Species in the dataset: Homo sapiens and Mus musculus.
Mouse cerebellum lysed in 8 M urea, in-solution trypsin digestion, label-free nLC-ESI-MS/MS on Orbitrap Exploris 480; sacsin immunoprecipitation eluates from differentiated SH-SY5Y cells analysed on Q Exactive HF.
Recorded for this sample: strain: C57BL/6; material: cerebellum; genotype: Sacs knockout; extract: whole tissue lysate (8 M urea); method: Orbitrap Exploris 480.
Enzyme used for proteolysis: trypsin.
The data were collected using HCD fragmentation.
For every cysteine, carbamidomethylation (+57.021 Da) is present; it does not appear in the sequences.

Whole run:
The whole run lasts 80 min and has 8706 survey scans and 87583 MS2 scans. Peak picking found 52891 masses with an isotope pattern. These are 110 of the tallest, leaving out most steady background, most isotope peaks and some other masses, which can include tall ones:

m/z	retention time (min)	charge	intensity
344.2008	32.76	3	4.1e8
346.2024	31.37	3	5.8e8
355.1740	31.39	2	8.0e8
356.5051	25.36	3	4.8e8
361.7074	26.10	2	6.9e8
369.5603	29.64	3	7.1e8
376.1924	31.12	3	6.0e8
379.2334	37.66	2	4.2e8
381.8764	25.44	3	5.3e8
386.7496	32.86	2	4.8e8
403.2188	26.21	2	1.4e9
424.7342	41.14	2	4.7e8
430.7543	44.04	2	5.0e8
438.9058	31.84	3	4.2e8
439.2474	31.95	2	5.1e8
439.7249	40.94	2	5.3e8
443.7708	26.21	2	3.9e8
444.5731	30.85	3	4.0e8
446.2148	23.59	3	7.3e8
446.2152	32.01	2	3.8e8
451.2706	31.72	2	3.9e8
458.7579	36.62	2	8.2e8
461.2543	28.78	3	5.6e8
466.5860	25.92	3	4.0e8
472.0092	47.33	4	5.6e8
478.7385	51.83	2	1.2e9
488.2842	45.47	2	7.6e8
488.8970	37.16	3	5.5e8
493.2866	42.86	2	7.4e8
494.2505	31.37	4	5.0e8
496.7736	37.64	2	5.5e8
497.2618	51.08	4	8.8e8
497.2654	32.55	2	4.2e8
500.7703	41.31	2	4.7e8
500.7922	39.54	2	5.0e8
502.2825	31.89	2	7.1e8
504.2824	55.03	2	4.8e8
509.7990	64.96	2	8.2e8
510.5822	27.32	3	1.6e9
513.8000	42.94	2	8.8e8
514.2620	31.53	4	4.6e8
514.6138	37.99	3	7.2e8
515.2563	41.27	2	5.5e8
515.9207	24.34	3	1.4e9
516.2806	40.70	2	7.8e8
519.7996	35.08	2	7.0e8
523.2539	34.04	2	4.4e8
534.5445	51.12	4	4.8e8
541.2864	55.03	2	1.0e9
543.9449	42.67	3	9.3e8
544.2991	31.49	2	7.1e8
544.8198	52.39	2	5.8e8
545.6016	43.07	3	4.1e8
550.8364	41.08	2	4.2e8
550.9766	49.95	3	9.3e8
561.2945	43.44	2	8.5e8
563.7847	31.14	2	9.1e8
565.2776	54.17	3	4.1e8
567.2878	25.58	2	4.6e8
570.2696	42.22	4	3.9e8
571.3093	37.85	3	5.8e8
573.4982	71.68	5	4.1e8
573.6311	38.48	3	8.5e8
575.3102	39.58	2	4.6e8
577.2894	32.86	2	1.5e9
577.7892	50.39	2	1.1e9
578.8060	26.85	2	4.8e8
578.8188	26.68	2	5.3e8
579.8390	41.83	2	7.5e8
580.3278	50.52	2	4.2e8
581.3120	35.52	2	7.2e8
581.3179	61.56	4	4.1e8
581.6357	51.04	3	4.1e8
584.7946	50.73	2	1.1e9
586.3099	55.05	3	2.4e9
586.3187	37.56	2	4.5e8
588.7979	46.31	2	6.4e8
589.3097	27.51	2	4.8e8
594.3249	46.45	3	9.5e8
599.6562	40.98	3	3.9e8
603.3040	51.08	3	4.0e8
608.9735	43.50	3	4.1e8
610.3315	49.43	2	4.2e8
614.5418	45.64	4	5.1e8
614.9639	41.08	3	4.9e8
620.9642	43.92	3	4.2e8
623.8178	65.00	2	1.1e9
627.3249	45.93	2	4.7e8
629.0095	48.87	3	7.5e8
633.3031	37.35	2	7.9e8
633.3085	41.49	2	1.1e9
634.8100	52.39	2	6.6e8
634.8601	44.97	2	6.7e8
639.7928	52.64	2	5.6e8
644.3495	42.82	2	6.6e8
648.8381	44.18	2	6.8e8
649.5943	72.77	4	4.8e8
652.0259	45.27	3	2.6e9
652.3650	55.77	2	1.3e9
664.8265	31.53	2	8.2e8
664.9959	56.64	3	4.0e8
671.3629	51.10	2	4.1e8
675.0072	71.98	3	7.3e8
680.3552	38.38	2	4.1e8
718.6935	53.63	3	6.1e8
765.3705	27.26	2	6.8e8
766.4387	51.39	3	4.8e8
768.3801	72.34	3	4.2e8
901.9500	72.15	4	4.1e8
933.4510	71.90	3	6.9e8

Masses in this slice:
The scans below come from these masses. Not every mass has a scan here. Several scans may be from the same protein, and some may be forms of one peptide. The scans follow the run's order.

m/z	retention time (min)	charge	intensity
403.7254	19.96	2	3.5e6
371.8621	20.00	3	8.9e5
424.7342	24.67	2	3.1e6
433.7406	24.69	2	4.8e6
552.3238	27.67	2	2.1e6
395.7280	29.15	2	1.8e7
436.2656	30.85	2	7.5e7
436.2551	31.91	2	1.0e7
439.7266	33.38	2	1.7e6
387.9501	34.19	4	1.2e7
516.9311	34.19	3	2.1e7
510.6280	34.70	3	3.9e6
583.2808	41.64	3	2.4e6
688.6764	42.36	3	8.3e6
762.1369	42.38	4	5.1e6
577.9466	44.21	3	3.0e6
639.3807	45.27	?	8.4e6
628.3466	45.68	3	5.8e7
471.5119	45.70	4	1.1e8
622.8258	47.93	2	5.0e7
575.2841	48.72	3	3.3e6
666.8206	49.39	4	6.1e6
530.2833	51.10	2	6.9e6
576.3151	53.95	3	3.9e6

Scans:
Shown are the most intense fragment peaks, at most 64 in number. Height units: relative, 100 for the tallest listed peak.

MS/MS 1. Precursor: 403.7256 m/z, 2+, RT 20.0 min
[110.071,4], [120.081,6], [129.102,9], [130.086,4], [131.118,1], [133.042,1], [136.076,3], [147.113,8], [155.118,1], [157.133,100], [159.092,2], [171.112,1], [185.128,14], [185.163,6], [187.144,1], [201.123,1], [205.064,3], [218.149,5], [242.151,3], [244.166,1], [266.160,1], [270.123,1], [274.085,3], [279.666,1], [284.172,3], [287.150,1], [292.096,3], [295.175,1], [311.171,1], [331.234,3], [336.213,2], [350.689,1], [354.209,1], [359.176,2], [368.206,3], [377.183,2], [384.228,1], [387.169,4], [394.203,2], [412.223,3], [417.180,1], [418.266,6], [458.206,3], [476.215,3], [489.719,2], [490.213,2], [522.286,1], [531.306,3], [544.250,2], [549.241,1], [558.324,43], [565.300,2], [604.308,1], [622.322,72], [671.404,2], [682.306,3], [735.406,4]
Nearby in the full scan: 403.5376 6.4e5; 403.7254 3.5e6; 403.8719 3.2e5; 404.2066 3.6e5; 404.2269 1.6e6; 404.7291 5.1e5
Putative IDs:
#1 AIGM(ox)SLAK (99%)
Identified fragments: {"y1": 147.113, "y2": 218.149, "y3": 331.234, "y4": 418.266, "y5": 565.300, "y6": 622.322, "y7": 735.406, "y7++": 368.206, "b2": 185.128, "b3": 242.151, "b5": 476.215, "y1-H2O": 129.102, "y1-NH3": 130.086, "y2-NH3": 201.123, "y6-CH4SO": 558.324, "y6-H2O": 604.308, "y7-CH4SO": 671.404, "b5-H2O": 458.206, "a2": 157.133, "internal IG": 171.112, "internal GM(ox)": 205.064, "internal GM(ox)S-H2O": 274.085, "internal GM(ox)S": 292.096}

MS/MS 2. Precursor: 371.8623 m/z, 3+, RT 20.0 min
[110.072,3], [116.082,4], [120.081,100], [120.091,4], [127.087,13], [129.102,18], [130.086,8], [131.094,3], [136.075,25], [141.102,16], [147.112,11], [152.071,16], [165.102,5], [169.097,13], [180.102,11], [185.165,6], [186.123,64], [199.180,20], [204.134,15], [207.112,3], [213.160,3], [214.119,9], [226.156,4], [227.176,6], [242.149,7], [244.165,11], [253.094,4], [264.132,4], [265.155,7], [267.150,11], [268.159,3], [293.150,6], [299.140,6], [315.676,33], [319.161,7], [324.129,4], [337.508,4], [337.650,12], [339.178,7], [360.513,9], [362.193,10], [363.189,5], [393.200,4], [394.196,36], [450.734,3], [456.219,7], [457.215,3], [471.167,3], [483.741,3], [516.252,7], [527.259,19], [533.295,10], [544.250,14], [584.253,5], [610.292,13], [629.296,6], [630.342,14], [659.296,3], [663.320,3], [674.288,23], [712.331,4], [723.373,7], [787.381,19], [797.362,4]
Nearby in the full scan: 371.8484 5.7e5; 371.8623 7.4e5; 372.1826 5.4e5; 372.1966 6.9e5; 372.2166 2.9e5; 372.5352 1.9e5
Putative IDs:
#1 NVILM(ox)AHDGK (99%)
Identified fragments: {"y1": 147.112, "y2": 204.134, "y3": 319.161, "y4": 456.219, "y5": 527.259, "y5++": 264.132, "y6": 674.288, "y6++": 337.650, "y7": 787.381, "y7++": 394.196, "y8++": 450.734, "b2": 214.119, "y1-H2O": 129.102, "y1-NH3": 130.086, "y6-CH4SO": 610.292, "y7-CH4SO++": 362.193, "a2": 186.123, "internal AHD": 324.129, "internal M(ox)AHD": 471.167, "imm. H": 110.072}

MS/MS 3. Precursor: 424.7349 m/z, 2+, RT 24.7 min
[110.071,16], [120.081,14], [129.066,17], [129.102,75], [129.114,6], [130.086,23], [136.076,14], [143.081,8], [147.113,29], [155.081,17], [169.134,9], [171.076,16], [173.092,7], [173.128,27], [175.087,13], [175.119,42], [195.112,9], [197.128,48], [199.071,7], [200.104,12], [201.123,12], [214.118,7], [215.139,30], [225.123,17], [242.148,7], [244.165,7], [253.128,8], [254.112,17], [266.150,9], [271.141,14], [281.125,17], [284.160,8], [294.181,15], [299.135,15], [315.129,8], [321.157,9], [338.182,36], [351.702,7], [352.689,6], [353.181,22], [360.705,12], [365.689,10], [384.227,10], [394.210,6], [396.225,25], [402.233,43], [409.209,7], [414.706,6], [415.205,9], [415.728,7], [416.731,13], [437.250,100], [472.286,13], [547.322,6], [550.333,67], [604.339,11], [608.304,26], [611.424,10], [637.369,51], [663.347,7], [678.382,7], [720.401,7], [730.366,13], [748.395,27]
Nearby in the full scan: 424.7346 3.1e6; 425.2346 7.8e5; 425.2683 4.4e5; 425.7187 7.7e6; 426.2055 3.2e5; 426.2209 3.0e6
Putative IDs:
#1 GAT(-h2o)SIVYR (90%)
Identified fragments: {"y1": 175.119, "y2": 338.182, "y3": 437.250, "y4": 550.333, "y5": 637.369, "y6": 720.401, "y6++": 360.705, "y7++": 396.225, "b2": 129.066, "b4": 299.135, "y2-NH3": 321.157, "y6-H2O++": 351.702, "b4-H2O": 281.125, "b5-H2O": 394.210, "a4": 271.141, "p-H2O++": 415.728, "internal T(-h2o)SI-H2O": 266.150, "internal T(-h2o)SI": 284.160, "imm. R": 129.114, "imm. Y": 136.076}

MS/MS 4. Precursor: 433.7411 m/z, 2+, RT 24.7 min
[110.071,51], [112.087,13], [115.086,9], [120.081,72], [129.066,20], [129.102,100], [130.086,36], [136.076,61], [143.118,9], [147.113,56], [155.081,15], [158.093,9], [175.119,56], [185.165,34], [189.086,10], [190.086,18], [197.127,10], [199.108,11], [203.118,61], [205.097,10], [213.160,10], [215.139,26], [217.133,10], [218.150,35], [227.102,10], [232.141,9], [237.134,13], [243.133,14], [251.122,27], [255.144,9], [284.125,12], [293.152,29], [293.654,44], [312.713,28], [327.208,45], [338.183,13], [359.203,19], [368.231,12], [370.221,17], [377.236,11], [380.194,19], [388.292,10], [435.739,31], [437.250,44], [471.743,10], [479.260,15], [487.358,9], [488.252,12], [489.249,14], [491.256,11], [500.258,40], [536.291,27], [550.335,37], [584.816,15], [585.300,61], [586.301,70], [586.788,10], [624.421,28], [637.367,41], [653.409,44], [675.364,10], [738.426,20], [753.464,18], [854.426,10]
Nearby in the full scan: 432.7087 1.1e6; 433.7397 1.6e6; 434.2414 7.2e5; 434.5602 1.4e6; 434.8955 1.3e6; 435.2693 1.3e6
Compared with scan 3, the neutral mass is about 18.01 Da heavier. The peaks in common include scan 3's b2, y1, y2, y3, y4 and y5. Shifted by that mass: that scan's y6 to 738.426.
Putative IDs:
#1 GATSIVYR (99%)
Identified fragments: {"y1": 175.119, "y2": 338.183, "y3": 437.250, "y4": 550.335, "y5": 637.367, "y6": 738.426, "b2": 129.066, "y1-NH3": 158.093, "imm. R-NH3": 112.087, "imm. Y": 136.076}

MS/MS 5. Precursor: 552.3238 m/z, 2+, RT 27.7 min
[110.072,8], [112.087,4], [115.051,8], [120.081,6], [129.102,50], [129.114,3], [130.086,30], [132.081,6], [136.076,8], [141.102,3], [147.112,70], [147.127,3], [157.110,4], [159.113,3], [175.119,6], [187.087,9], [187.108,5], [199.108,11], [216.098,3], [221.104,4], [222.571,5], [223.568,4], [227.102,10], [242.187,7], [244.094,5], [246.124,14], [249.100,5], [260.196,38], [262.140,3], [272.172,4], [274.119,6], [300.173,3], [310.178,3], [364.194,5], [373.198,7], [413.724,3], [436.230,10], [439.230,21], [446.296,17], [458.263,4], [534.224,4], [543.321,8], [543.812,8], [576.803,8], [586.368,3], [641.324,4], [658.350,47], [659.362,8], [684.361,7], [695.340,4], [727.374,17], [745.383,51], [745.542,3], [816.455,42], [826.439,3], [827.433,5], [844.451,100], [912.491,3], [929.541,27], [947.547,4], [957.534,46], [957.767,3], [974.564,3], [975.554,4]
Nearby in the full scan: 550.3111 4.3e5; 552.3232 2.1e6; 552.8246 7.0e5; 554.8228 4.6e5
Putative IDs:
#1 RLSSVDSVLK (99%)
Identified fragments: {"y1": 147.112, "y2": 260.196, "y4": 446.296, "y9": 947.547, "b5": 543.321, "b6": 658.350, "b7": 745.383, "b7++": 373.198, "b8": 844.451, "b9": 957.534, "y1-H2O": 129.102, "y1-NH3": 130.086, "y2-H2O": 242.187, "b6-NH3": 641.324, "b7-H2O": 727.374, "b8-H2O": 826.439, "b8-H2O++": 413.724, "a1": 129.114, "a8": 816.455, "a9": 929.541, "p-NH3++": 543.812, "internal SV-CO": 159.113, "internal SV": 187.108, "imm. R-NH3": 112.087}

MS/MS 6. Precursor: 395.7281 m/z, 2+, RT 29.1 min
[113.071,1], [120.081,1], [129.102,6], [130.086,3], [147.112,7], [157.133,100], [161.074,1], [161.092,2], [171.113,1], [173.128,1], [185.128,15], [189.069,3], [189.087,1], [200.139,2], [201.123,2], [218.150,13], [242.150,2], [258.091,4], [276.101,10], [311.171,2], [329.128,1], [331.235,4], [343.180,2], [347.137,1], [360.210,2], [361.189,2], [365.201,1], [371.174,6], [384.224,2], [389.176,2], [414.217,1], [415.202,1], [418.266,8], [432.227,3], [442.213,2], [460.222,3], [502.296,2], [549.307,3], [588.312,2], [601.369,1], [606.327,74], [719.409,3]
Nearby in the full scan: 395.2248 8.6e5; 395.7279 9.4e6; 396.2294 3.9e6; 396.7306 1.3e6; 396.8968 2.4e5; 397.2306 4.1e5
Compared with scan 1, this peptide measures about 16.00 Da lighter. Recurring here: that scan's b2, b3, y1, y2, y3 and y4. Moved by the same mass, divided by the ion's charge: that scan's b5 to 460.222, y5 to 549.307, y6 to 606.327, y7 to 719.409, y7++ to 360.210.
Putative IDs:
#1 AIGMSLAK (99%)
Identified fragments: {"y1": 147.112, "y2": 218.150, "y3": 331.235, "y4": 418.266, "y5": 549.307, "y6": 606.327, "y7": 719.409, "y7++": 360.210, "b2": 185.128, "b3": 242.150, "b5": 460.222, "y1-H2O": 129.102, "y1-NH3": 130.086, "y2-H2O": 200.139, "y2-NH3": 201.123, "y6-H2O": 588.312, "b5-H2O": 442.213, "a2": 157.133, "a5": 432.227, "internal GM-CO": 161.074, "internal IG": 171.113, "internal GM": 189.069, "internal GMS-H2O": 258.091, "internal GMS": 276.101}

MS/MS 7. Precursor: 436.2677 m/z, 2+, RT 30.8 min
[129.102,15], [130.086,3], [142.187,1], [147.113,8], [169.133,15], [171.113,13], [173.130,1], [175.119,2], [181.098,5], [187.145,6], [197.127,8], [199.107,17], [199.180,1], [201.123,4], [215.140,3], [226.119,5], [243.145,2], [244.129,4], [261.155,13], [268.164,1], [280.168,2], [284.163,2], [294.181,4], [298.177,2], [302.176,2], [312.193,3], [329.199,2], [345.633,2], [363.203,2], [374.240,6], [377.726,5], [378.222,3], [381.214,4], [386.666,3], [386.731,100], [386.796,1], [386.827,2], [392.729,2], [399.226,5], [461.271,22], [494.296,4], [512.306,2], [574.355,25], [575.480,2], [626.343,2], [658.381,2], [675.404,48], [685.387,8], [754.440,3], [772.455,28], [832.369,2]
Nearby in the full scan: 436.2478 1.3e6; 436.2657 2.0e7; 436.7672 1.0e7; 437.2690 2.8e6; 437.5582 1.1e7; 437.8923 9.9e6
Putative IDs:
#1 VPTISINK (99%)
Identified fragments: {"y1": 147.113, "y2": 261.155, "y3": 374.240, "y4": 461.271, "y5": 574.355, "y6": 675.404, "y7": 772.455, "y7++": 386.731, "b2": 197.127, "b3": 298.177, "y1-H2O": 129.102, "y1-NH3": 130.086, "y2-H2O": 243.145, "y2-NH3": 244.129, "y6-NH3": 658.381, "y6-H2O++": 329.199, "y7-H2O": 754.440, "y7-H2O++": 377.726, "y7-NH3++": 378.222, "b3-H2O": 280.168, "a2": 169.133, "internal PT-CO": 171.113, "internal IS-CO": 173.130, "internal PT-H2O": 181.098, "internal TI-CO": 187.145, "internal PT": 199.107, "internal IS": 201.123, "internal TI": 215.140, "internal PTI-H2O": 294.181, "internal PTI": 312.193, "internal PTIS": 399.226, "internal PTISI": 512.306}

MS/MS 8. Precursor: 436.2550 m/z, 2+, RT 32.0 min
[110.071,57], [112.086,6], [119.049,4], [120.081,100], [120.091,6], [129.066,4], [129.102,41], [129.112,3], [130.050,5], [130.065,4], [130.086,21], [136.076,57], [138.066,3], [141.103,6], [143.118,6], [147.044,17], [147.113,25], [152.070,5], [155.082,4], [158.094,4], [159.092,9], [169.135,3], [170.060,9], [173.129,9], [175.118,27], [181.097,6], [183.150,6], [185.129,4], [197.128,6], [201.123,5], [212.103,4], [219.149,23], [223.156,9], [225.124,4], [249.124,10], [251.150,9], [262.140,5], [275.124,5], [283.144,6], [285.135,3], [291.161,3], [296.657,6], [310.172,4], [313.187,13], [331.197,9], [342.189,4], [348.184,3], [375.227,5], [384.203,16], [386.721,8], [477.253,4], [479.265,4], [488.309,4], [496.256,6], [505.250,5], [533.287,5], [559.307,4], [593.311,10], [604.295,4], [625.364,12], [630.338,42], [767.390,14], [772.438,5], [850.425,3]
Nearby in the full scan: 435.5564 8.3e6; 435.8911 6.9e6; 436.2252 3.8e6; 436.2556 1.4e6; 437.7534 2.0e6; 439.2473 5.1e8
Putative IDs:
#1 VFHILDK (99%)
Identified fragments: {"y1": 147.113, "y2": 262.140, "y3": 375.227, "y4": 488.309, "y5": 625.364, "y5++": 313.187, "y6": 772.438, "y6++": 386.721, "b3": 384.203, "y1-H2O": 129.102, "y1-NH3": 130.086, "a2": 219.149, "internal HILD": 479.265, "imm. H": 110.071, "imm. F": 120.081}

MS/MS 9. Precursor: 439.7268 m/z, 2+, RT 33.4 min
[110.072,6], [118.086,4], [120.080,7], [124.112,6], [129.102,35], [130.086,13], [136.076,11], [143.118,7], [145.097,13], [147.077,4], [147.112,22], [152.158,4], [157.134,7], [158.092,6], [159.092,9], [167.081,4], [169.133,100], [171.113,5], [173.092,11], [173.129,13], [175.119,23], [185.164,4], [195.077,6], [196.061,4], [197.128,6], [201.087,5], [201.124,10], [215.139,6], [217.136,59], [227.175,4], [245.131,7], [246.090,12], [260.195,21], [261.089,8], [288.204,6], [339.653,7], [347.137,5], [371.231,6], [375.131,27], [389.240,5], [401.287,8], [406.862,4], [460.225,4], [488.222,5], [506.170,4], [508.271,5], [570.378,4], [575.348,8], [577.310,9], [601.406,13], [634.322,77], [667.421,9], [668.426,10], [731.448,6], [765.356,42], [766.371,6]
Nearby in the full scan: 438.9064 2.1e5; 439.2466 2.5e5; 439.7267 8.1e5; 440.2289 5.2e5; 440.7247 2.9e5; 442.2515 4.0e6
Putative IDs:
#1 LMGGMEIK (99%)
Identified fragments: {"y1": 147.112, "y2": 260.195, "y3": 389.240, "y5": 577.310, "y6": 634.322, "y7": 765.356, "b2": 245.131, "y1-H2O": 129.102, "y1-NH3": 130.086, "y3-H2O": 371.231, "a2": 217.136, "internal MGG": 246.090, "internal GGME": 375.131}

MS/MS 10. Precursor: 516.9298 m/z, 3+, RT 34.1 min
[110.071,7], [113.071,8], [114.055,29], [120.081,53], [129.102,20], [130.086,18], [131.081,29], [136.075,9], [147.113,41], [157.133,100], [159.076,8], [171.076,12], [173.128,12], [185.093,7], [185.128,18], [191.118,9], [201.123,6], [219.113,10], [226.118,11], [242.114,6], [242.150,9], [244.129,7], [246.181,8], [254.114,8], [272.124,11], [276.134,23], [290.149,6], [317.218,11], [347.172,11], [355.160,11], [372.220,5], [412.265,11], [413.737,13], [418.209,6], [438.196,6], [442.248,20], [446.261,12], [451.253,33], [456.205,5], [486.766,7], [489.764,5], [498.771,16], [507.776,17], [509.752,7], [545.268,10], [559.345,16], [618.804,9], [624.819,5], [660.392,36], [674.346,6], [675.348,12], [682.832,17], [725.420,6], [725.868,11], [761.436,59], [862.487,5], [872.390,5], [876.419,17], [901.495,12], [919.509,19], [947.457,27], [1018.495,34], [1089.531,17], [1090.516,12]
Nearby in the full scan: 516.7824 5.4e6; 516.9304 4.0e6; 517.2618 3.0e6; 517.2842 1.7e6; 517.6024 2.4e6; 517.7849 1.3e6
Putative IDs:
#1 AIGAFAAADSFDHKK (99%)
Identified fragments: {"y1": 147.113, "y3": 412.265, "y7": 876.419, "y8": 947.457, "y9": 1018.495, "y9++": 509.752, "y10": 1089.531, "y10++": 545.268, "y11++": 618.804, "y13++": 682.832, "b2": 185.128, "b3": 242.150, "y1-H2O": 129.102, "y1-NH3": 130.086, "b5-H2O": 442.248, "a2": 157.133, "internal AF-CO": 191.118, "internal AF": 219.113, "internal GAF": 276.134, "internal AFA": 290.149, "internal GAFA": 347.172, "imm. H": 110.071, "imm. F": 120.081}

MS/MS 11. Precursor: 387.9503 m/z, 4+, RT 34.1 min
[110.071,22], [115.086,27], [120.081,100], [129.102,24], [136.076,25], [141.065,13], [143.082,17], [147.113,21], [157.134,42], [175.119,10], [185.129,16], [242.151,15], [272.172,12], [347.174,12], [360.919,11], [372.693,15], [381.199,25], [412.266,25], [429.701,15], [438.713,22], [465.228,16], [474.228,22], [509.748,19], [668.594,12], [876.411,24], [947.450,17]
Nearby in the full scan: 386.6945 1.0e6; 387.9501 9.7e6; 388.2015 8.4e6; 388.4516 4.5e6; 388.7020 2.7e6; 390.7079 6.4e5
The same neutral mass as scan 10, at another charge and at about the same time. Recurring here: that scan's b2, b3, y1, y3, y7, y8 and y9++.
Putative IDs:
#1 AIGAFAAADSFDHKK (99%)
Identified fragments: {"y1": 147.113, "y3": 412.266, "y6++": 381.199, "y7": 876.411, "y7++": 438.713, "y8": 947.450, "y8++": 474.228, "y9++": 509.748, "b2": 185.129, "b3": 242.151, "y1-H2O": 129.102, "y6-NH3++": 372.693, "y7-H2O++": 429.701, "y8-H2O++": 465.228, "a2": 157.134, "internal AA-CO": 115.086, "internal AA": 143.082, "imm. H": 110.071, "imm. F": 120.081}

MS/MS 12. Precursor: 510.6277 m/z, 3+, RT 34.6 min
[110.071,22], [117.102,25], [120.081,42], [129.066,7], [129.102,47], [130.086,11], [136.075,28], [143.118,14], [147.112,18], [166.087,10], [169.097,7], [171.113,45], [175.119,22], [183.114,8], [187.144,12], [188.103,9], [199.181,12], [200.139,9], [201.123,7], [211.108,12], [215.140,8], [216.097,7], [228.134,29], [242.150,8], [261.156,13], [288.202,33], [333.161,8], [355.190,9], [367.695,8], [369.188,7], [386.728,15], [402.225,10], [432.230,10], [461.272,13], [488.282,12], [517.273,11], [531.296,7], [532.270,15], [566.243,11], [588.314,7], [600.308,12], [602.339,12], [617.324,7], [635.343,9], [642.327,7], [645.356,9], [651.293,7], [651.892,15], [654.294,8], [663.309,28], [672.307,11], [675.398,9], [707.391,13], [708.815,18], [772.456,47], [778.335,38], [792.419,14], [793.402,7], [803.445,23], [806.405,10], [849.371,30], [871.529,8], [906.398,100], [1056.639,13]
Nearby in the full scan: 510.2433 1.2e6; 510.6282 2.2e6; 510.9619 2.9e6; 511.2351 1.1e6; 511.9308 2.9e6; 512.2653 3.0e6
Relative to scan 7, the neutral mass is about 658.34 Da heavier. The peaks in common include scan 7's y1, y2, y4, y6, y7 and y7++.
Putative IDs:
#1 VQVM(ox)GKVPTISINK (99%)
Identified fragments: {"y1": 147.112, "y2": 261.156, "y4": 461.272, "y6": 675.398, "y7": 772.456, "y7++": 386.728, "y8": 871.529, "y10": 1056.639, "y11++": 602.339, "b2": 228.134, "y1-H2O": 129.102, "y1-NH3": 130.086, "y13-NH3++": 707.391, "b2-NH3": 211.108, "b6-NH3": 642.327, "a2": 200.139, "internal VM(ox)GK": 432.230}
Apparently also in the isolation window: LGADMEDLR (2+, m/z 510.24): b2 171.113, y1 175.119, b3 242.150, y2 288.202, y4 532.270, y5 663.309, y6 778.335, y7 849.371, y8 906.398

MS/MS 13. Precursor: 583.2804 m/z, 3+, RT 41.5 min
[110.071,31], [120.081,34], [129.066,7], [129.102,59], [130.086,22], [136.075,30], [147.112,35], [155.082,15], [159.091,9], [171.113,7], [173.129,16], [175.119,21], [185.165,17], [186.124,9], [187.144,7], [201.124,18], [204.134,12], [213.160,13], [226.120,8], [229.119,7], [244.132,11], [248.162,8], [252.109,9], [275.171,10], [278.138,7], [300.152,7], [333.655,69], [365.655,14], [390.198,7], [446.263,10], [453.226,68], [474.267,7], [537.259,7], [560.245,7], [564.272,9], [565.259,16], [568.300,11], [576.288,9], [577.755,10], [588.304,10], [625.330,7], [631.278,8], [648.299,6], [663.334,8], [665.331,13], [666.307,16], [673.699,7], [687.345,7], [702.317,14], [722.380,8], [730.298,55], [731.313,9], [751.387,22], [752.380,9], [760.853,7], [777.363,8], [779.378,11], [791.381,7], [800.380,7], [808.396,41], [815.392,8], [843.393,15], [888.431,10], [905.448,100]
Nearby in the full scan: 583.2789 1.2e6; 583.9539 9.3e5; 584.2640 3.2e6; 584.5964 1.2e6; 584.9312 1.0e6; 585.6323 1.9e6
Putative IDs:
#1 GGHMSLM(ox)LPGYNQAAGK (90%)
#2 GGHM(ox)SLMLPGYNQAAGK (10%)
Identified fragments, assuming the first: {"y1": 147.112, "y2": 204.134, "y3": 275.171, "y5": 474.267, "y6": 588.304, "y8": 808.396, "y9": 905.448, "y9++": 453.226, "y16+++": 564.272, "b3": 252.109, "b7": 730.298, "b7++": 365.655, "b8": 843.393, "y1-H2O": 129.102, "y1-NH3": 130.086, "y2-H2O": 186.124, "y9-NH3": 888.431, "b6-H2O": 565.259, "b7-CH4SO": 666.307, "a8": 815.392, "internal AG": 129.066, "internal PG": 155.082, "internal SL-CO": 173.129, "internal SL": 201.124, "internal PGYNQ": 560.245, "imm. H": 110.071, "imm. Y": 136.075}

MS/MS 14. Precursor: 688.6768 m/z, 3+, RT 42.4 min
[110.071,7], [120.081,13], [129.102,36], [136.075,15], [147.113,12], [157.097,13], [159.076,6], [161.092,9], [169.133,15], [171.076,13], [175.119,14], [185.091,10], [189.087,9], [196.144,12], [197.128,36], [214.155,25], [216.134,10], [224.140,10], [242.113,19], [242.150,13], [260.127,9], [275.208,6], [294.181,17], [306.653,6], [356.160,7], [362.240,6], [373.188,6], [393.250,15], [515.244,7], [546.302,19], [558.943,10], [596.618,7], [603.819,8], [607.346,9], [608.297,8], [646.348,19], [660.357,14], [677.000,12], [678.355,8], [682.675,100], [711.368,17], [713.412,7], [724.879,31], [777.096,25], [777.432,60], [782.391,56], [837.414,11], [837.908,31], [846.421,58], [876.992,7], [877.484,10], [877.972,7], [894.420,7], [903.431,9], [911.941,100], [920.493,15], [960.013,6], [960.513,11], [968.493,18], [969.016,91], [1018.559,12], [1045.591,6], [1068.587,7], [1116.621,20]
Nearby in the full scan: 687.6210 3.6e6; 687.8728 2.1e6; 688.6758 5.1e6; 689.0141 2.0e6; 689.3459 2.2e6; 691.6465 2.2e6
Putative IDs:
#1 QLMQDELDRKEEQVFR (99%)
Identified fragments: {"y1": 175.119, "y5": 678.355, "y8++": 546.302, "y9++": 603.819, "y10++": 660.357, "y11++": 724.879, "y12++": 782.391, "y13++": 846.421, "y14++": 911.941, "y14+++": 608.297, "b2": 242.150, "b3": 373.188, "y13-H2O++": 837.414, "y13-NH3++": 837.908, "y14-NH3++": 903.431, "b2-H2O": 224.140, "b3-NH3": 356.160, "a2": 214.155, "p-H2O+++": 682.675, "internal KEEQ": 515.244, "imm. F": 120.081}

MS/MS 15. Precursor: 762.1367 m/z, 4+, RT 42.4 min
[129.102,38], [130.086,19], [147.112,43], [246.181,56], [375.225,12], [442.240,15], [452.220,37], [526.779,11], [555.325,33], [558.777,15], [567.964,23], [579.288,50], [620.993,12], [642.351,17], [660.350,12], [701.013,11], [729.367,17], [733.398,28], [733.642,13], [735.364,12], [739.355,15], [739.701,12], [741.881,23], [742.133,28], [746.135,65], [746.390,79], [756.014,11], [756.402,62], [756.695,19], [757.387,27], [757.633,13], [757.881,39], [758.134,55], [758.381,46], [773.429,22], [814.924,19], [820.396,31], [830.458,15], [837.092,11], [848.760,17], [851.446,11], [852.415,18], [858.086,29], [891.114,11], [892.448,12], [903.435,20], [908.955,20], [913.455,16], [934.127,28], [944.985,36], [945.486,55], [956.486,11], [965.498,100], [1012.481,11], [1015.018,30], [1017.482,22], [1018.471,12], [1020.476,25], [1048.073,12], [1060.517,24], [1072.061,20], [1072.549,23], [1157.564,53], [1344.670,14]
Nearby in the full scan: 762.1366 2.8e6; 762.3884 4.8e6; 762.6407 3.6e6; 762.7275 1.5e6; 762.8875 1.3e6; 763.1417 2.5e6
Putative IDs:
#1 DRVALSNM(ox)NVIDRKPYPDDENLVEVK (99%)
Identified fragments: {"y1": 147.112, "y2": 246.181, "y3": 375.225, "y7": 830.458, "y8": 945.486, "y9": 1060.517, "y10": 1157.564, "y10++": 579.288, "y14++": 851.446, "y14+++": 567.964, "y15++": 908.955, "y16++": 965.498, "y17++": 1015.018, "y18++": 1072.061, "y23+++": 892.448, "b4": 442.240, "b5": 555.325, "b6": 642.351, "b7": 756.402, "b8": 903.435, "b8++": 452.220, "b9": 1017.482, "b10++": 558.777, "b12": 1344.670, "b14++": 814.924, "b16++": 944.985, "b18+++": 701.013, "b19+++": 739.355, "b21+++": 820.396, "b22+++": 858.086, "b23+++": 891.114, "b24+++": 934.127, "y1-H2O": 129.102, "y1-NH3": 130.086, "y16-H2O++": 956.486, "b13-H2O++": 741.881, "p-CH4SO++++": 746.135, "p-H2O++++": 757.633, "p-NH3++++": 757.881, "p-CH4SO++++ isotope": 746.390, "p-NH3++++ isotope": 758.134, "p-NH3++++ 2nd isotope": 758.381}

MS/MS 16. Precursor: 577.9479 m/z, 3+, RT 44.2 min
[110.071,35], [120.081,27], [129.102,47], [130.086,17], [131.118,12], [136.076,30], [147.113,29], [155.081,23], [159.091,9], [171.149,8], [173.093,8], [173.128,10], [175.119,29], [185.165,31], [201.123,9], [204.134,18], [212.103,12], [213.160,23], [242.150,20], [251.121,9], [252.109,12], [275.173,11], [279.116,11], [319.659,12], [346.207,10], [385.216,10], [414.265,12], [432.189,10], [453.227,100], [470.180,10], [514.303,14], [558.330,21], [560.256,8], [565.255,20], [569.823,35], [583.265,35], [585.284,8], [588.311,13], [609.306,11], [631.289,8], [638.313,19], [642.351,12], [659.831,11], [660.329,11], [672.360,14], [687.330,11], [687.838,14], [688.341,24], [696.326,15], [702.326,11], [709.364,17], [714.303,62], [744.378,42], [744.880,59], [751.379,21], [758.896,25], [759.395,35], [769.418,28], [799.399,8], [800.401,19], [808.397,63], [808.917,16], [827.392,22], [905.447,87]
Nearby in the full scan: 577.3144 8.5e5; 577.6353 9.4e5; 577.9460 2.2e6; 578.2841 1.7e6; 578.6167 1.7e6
Against scan 13, this peptide measures about 16.00 Da lighter. The peaks in common include scan 13's b3, y1, y2, y3, y6, y8, y9 and y9++. Shifted by that mass: scan 13's b7 to 714.303, b8 to 827.392.
Putative IDs:
#1 GGHMSLMLPGYNQAAGK (99%)
Identified fragments: {"y1": 147.113, "y2": 204.134, "y3": 275.173, "y4": 346.207, "y6": 588.311, "y7": 751.379, "y8": 808.397, "y9": 905.447, "y9++": 453.227, "b3": 252.109, "b5": 470.180, "b6": 583.265, "b7": 714.303, "b8": 827.392, "y1-H2O": 129.102, "y1-NH3": 130.086, "y15-H2O++": 800.401, "b6-H2O": 565.255, "a8": 799.399, "internal PG": 155.081, "internal SL-CO": 173.128, "internal SL": 201.123, "internal PGYN": 432.189, "imm. H": 110.071, "imm. Y": 136.076}

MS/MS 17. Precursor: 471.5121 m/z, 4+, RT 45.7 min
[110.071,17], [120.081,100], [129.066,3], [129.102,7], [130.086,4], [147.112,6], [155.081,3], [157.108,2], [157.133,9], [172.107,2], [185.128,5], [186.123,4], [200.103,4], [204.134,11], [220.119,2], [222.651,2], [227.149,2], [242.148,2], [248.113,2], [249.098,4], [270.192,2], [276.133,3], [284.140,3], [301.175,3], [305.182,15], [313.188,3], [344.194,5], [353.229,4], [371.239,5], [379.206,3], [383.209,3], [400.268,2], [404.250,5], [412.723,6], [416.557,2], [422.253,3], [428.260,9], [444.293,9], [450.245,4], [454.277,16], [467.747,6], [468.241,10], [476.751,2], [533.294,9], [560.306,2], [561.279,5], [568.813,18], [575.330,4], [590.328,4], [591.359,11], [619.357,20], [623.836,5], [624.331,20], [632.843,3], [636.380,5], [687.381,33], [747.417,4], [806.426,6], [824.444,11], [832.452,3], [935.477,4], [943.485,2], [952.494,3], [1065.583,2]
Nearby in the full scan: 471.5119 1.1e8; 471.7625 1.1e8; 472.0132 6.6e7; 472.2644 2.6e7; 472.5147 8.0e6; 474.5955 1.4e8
Putative IDs:
#1 RLTTFQALQHPWVTGK (99%)
Identified fragments: {"y1": 147.112, "y2": 204.134, "y3": 305.182, "y4": 404.250, "y5": 590.328, "y6": 687.381, "y6++": 344.194, "y7": 824.444, "y7++": 412.723, "y8": 952.494, "y8++": 476.751, "y9": 1065.583, "y9++": 533.294, "y10++": 568.813, "y11++": 632.843, "b2": 270.192, "b3": 371.239, "b3++": 186.123, "b5": 619.357, "b6": 747.417, "y1-H2O": 129.102, "y1-NH3": 130.086, "y7-H2O": 806.426, "y8-NH3": 935.477, "y8-H2O++": 467.747, "y8-NH3++": 468.241, "y10-NH3++": 560.306, "y11-H2O++": 623.836, "y11-NH3++": 624.331, "b3-H2O": 353.229, "b4-H2O": 454.277, "b5-H2O++": 301.175, "a5": 591.359, "internal AL-CO": 157.133, "internal QA-CO": 172.107, "internal AL": 185.128, "internal QA": 200.103, "internal LQ": 242.148, "internal FQ": 276.133, "internal PW": 284.140, "internal QAL": 313.188, "internal LQH": 379.206, "internal PWV": 383.209, "internal ALQH": 450.245, "imm. H": 110.071, "imm. F": 120.081}

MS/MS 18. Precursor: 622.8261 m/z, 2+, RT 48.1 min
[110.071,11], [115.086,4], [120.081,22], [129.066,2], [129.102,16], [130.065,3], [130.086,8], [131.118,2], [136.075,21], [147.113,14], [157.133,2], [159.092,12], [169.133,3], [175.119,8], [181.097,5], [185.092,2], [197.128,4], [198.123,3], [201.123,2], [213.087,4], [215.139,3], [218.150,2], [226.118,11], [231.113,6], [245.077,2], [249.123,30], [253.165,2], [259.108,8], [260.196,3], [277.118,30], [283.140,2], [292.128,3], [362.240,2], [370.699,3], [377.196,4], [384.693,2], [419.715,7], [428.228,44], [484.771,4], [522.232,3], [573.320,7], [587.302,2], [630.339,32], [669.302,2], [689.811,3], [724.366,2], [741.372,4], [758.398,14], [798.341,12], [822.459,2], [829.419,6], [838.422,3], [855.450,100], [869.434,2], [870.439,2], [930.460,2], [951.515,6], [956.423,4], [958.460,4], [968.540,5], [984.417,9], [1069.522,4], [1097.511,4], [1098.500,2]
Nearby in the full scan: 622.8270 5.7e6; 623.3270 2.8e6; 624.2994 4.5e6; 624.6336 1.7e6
Putative IDs:
#1 EFLPQGPVAMR (99%)
Identified fragments: {"y1": 175.119, "y3": 377.196, "y5": 573.320, "y6": 630.339, "y7": 758.398, "y8": 855.450, "y8++": 428.228, "y9": 968.540, "y9++": 484.771, "b2": 277.118, "y7-NH3": 741.372, "y8-NH3": 838.422, "y8-NH3++": 419.715, "y9-NH3": 951.515, "b2-H2O": 259.108, "a2": 249.123, "internal PV-CO": 169.133, "internal PV": 197.128, "internal PQ-CO": 198.123, "internal PQ": 226.118, "internal PQG": 283.140, "imm. F": 120.081}

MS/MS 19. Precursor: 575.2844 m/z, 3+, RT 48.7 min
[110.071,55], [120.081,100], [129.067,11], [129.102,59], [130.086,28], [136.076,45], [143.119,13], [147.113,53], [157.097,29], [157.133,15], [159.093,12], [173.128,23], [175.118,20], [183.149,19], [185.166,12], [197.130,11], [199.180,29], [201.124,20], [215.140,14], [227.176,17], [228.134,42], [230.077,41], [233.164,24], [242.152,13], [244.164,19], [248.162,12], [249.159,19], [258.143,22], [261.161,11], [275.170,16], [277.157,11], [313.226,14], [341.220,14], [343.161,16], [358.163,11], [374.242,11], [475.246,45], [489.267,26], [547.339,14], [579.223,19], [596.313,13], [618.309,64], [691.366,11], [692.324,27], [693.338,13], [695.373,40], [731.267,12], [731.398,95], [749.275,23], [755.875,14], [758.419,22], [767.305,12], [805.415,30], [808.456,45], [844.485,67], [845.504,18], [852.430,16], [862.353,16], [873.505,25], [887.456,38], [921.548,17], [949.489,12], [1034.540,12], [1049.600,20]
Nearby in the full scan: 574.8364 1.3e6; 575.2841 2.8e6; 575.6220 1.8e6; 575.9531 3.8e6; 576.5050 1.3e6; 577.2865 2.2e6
Putative IDs:
#1 NTM(ox)TDSTILLEDVQK (99%)
Identified fragments: {"y1": 147.113, "y2": 275.170, "y3": 374.242, "y4": 489.267, "y5": 618.309, "y6": 731.398, "y7": 844.485, "y14++": 805.415, "y1-H2O": 129.102, "y1-NH3": 130.086, "y2-NH3": 258.143, "b7-H2O": 749.275, "b8-H2O": 862.353, "internal DVQ": 343.161, "internal LED": 358.163}

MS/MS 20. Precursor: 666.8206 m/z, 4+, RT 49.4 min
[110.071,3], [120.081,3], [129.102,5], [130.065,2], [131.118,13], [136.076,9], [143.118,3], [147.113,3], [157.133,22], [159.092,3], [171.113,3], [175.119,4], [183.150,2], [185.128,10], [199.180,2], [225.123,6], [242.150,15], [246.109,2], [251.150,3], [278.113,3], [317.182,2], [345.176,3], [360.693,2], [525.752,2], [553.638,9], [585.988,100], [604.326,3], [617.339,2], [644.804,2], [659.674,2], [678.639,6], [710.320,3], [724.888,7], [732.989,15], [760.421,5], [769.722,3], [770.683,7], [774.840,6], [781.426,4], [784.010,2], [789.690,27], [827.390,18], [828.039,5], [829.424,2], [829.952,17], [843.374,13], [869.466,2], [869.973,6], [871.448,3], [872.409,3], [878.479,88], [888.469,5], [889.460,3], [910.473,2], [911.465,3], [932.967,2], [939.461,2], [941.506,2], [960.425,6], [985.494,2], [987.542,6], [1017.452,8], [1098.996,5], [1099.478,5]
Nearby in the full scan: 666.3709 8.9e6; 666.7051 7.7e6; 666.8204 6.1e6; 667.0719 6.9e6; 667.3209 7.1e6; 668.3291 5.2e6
Putative IDs:
#1 AIIGLYNYAHEMTHGASDREYPR (99%)
Identified fragments: {"y1": 175.119, "y5++": 360.693, "y9++": 525.752, "y11++": 644.804, "y12++": 710.320, "y13++": 774.840, "y14++": 843.374, "y16++": 960.425, "y17++": 1017.452, "y17+++": 678.639, "y18+++": 732.989, "y19+++": 770.683, "y20+++": 789.690, "y21+++": 827.390, "b2": 185.128, "a2": 157.133, "imm. H": 110.071, "imm. Y": 136.076}

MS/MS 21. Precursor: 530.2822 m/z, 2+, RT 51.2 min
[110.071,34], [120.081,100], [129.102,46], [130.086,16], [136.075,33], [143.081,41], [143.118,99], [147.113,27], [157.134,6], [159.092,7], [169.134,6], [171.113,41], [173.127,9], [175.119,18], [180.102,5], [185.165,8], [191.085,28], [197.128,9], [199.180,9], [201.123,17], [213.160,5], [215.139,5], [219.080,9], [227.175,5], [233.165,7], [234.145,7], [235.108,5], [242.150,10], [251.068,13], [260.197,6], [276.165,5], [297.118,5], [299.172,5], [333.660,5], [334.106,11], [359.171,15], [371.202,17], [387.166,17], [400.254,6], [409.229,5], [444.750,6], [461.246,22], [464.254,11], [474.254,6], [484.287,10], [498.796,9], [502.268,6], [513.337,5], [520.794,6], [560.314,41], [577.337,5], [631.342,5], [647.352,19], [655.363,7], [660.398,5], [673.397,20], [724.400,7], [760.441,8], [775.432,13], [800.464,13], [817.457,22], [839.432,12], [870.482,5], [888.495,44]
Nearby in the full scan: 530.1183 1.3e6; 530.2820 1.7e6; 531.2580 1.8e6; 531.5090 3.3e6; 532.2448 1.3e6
Putative IDs:
#1 GAGGKERP(ox)GSK (40%)
Identified fragments: {"y1": 147.113, "y2": 234.145, "y5": 560.314, "y7": 817.457, "y7++": 409.229, "b5": 371.202, "y1-H2O": 129.102, "y1-NH3": 130.086}

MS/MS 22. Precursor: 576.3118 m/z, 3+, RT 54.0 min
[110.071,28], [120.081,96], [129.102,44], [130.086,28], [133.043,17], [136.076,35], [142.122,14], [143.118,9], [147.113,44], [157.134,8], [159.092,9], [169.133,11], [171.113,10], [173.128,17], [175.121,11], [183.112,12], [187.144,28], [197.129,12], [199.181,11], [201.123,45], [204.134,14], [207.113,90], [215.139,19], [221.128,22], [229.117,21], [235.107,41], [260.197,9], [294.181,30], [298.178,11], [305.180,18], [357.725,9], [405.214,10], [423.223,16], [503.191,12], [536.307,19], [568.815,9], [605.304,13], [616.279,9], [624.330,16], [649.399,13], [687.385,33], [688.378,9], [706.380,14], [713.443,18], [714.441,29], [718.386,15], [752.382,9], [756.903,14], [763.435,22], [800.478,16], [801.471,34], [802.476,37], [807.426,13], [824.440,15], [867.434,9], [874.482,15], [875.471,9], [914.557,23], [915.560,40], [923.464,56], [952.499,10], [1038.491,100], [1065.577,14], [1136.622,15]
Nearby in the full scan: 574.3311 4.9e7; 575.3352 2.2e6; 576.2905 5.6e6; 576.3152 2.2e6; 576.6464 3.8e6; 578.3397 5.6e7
Relative to scan 17, the neutral mass is about 156.11 Da lighter. The peaks in common include scan 17's y1, y2, y3, y6, y7, y8, y9 and y10++. Shifted by that mass: that scan's b3 to 215.139 (b2 here).
Putative IDs:
#1 LTTFQALQHPWVTGK (99%)
Identified fragments: {"y1": 147.113, "y2": 204.134, "y3": 305.180, "y6": 687.385, "y7": 824.440, "y8": 952.499, "y9": 1065.577, "y10": 1136.622, "y10++": 568.815, "y12++": 706.380, "y13++": 756.903, "y14++": 807.426, "b2": 215.139, "y1-H2O": 129.102, "y1-NH3": 130.086, "y11-NH3++": 624.330, "b2-H2O": 197.129, "b3-H2O": 298.178, "a2": 187.144, "imm. H": 110.071, "imm. F": 120.081, "imm. W": 159.092}

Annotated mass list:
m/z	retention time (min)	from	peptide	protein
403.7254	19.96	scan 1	AIGM(ox)SLAK	Auh
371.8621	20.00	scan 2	NVILM(ox)AHDGK	Wdr7
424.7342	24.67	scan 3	GAT(-h2o)SIVYR	Camk4
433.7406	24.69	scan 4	GATSIVYR	Camk4
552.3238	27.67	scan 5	RLSSVDSVLK	Nckap1
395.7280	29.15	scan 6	AIGMSLAK	Auh
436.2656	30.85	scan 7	VPTISINK	Cap1 (or a close relative)
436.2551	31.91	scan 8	VFHILDK	Pvalb
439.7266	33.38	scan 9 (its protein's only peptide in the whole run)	LMGGMEIK	Oscp1 (rests on one peptide)
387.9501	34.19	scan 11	AIGAFAAADSFDHKK	Pvalb
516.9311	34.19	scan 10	AIGAFAAADSFDHKK	Pvalb
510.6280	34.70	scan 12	VQVM(ox)GKVPTISINK	Cap1
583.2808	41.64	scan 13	GGHMSLM(ox)LPGYNQAAGK (site uncertain)	Wdr7
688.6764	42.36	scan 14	QLMQDELDRKEEQVFR	Myo5a
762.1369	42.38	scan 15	DRVALSNM(ox)NVIDRKPYPDDENLVEVK	Npepps (or a close relative)
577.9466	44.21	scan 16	GGHMSLMLPGYNQAAGK	Wdr7
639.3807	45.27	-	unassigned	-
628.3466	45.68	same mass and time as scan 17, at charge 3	RLTTFQALQHPWVTGK	Camk4
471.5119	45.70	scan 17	RLTTFQALQHPWVTGK	Camk4
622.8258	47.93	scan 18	EFLPQGPVAMR	Auh
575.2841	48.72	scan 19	NTM(ox)TDSTILLEDVQK	Myo5a
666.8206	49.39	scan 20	AIIGLYNYAHEMTHGASDREYPR	Nckap1
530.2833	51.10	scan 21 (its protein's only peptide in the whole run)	GAGGKERP(ox)GSK (only a guess)	MAPT, if the peptide is right (rests on one peptide)
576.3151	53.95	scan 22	LTTFQALQHPWVTGK	Camk4

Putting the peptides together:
- Scans 1, 6 and 18: 2 peptides of Methylglutaconyl-CoA hydratase, mitochondrial (Auh, Q9JLZ3). These scans cover residues 202-209 and 252-262 of its 314 residues.
- Scans 2, 13 and 16: 2 peptides of WD repeat-containing protein 7 (Wdr7, Q920I9). These scans cover residues 841-857 and 1474-1483 of its 1489 residues.
- Scans 3, 4, 17 and 22: 3 peptides of Calcium/calmodulin-dependent protein kinase type IV (Camk4, P08414). These scans cover residues 51-58 and 284-299 of its 469 residues.
- Scans 5 and 20: 2 peptides of Nck-associated protein 1 (Nckap1, P28660). These scans cover residues 155-177 and 896-905 of its 1128 residues.
- Scans 7 and 12: 2 peptides of Adenylyl cyclase-associated protein 1 (Cap1, P40124). These scans cover residues 398-411 of its 474 residues. 1 of the peptides could also come from a close relative.
- Scans 8, 10 and 11: 2 peptides of Parvalbumin alpha (Pvalb, P32848). These scans cover residues 15-29 and 47-53 of its 110 residues.
- Scans 14 and 19: 2 peptides of Unconventional myosin-Va (Myo5a, Q99104). These scans cover residues 1170-1185 and 1287-1301 of its 1853 residues.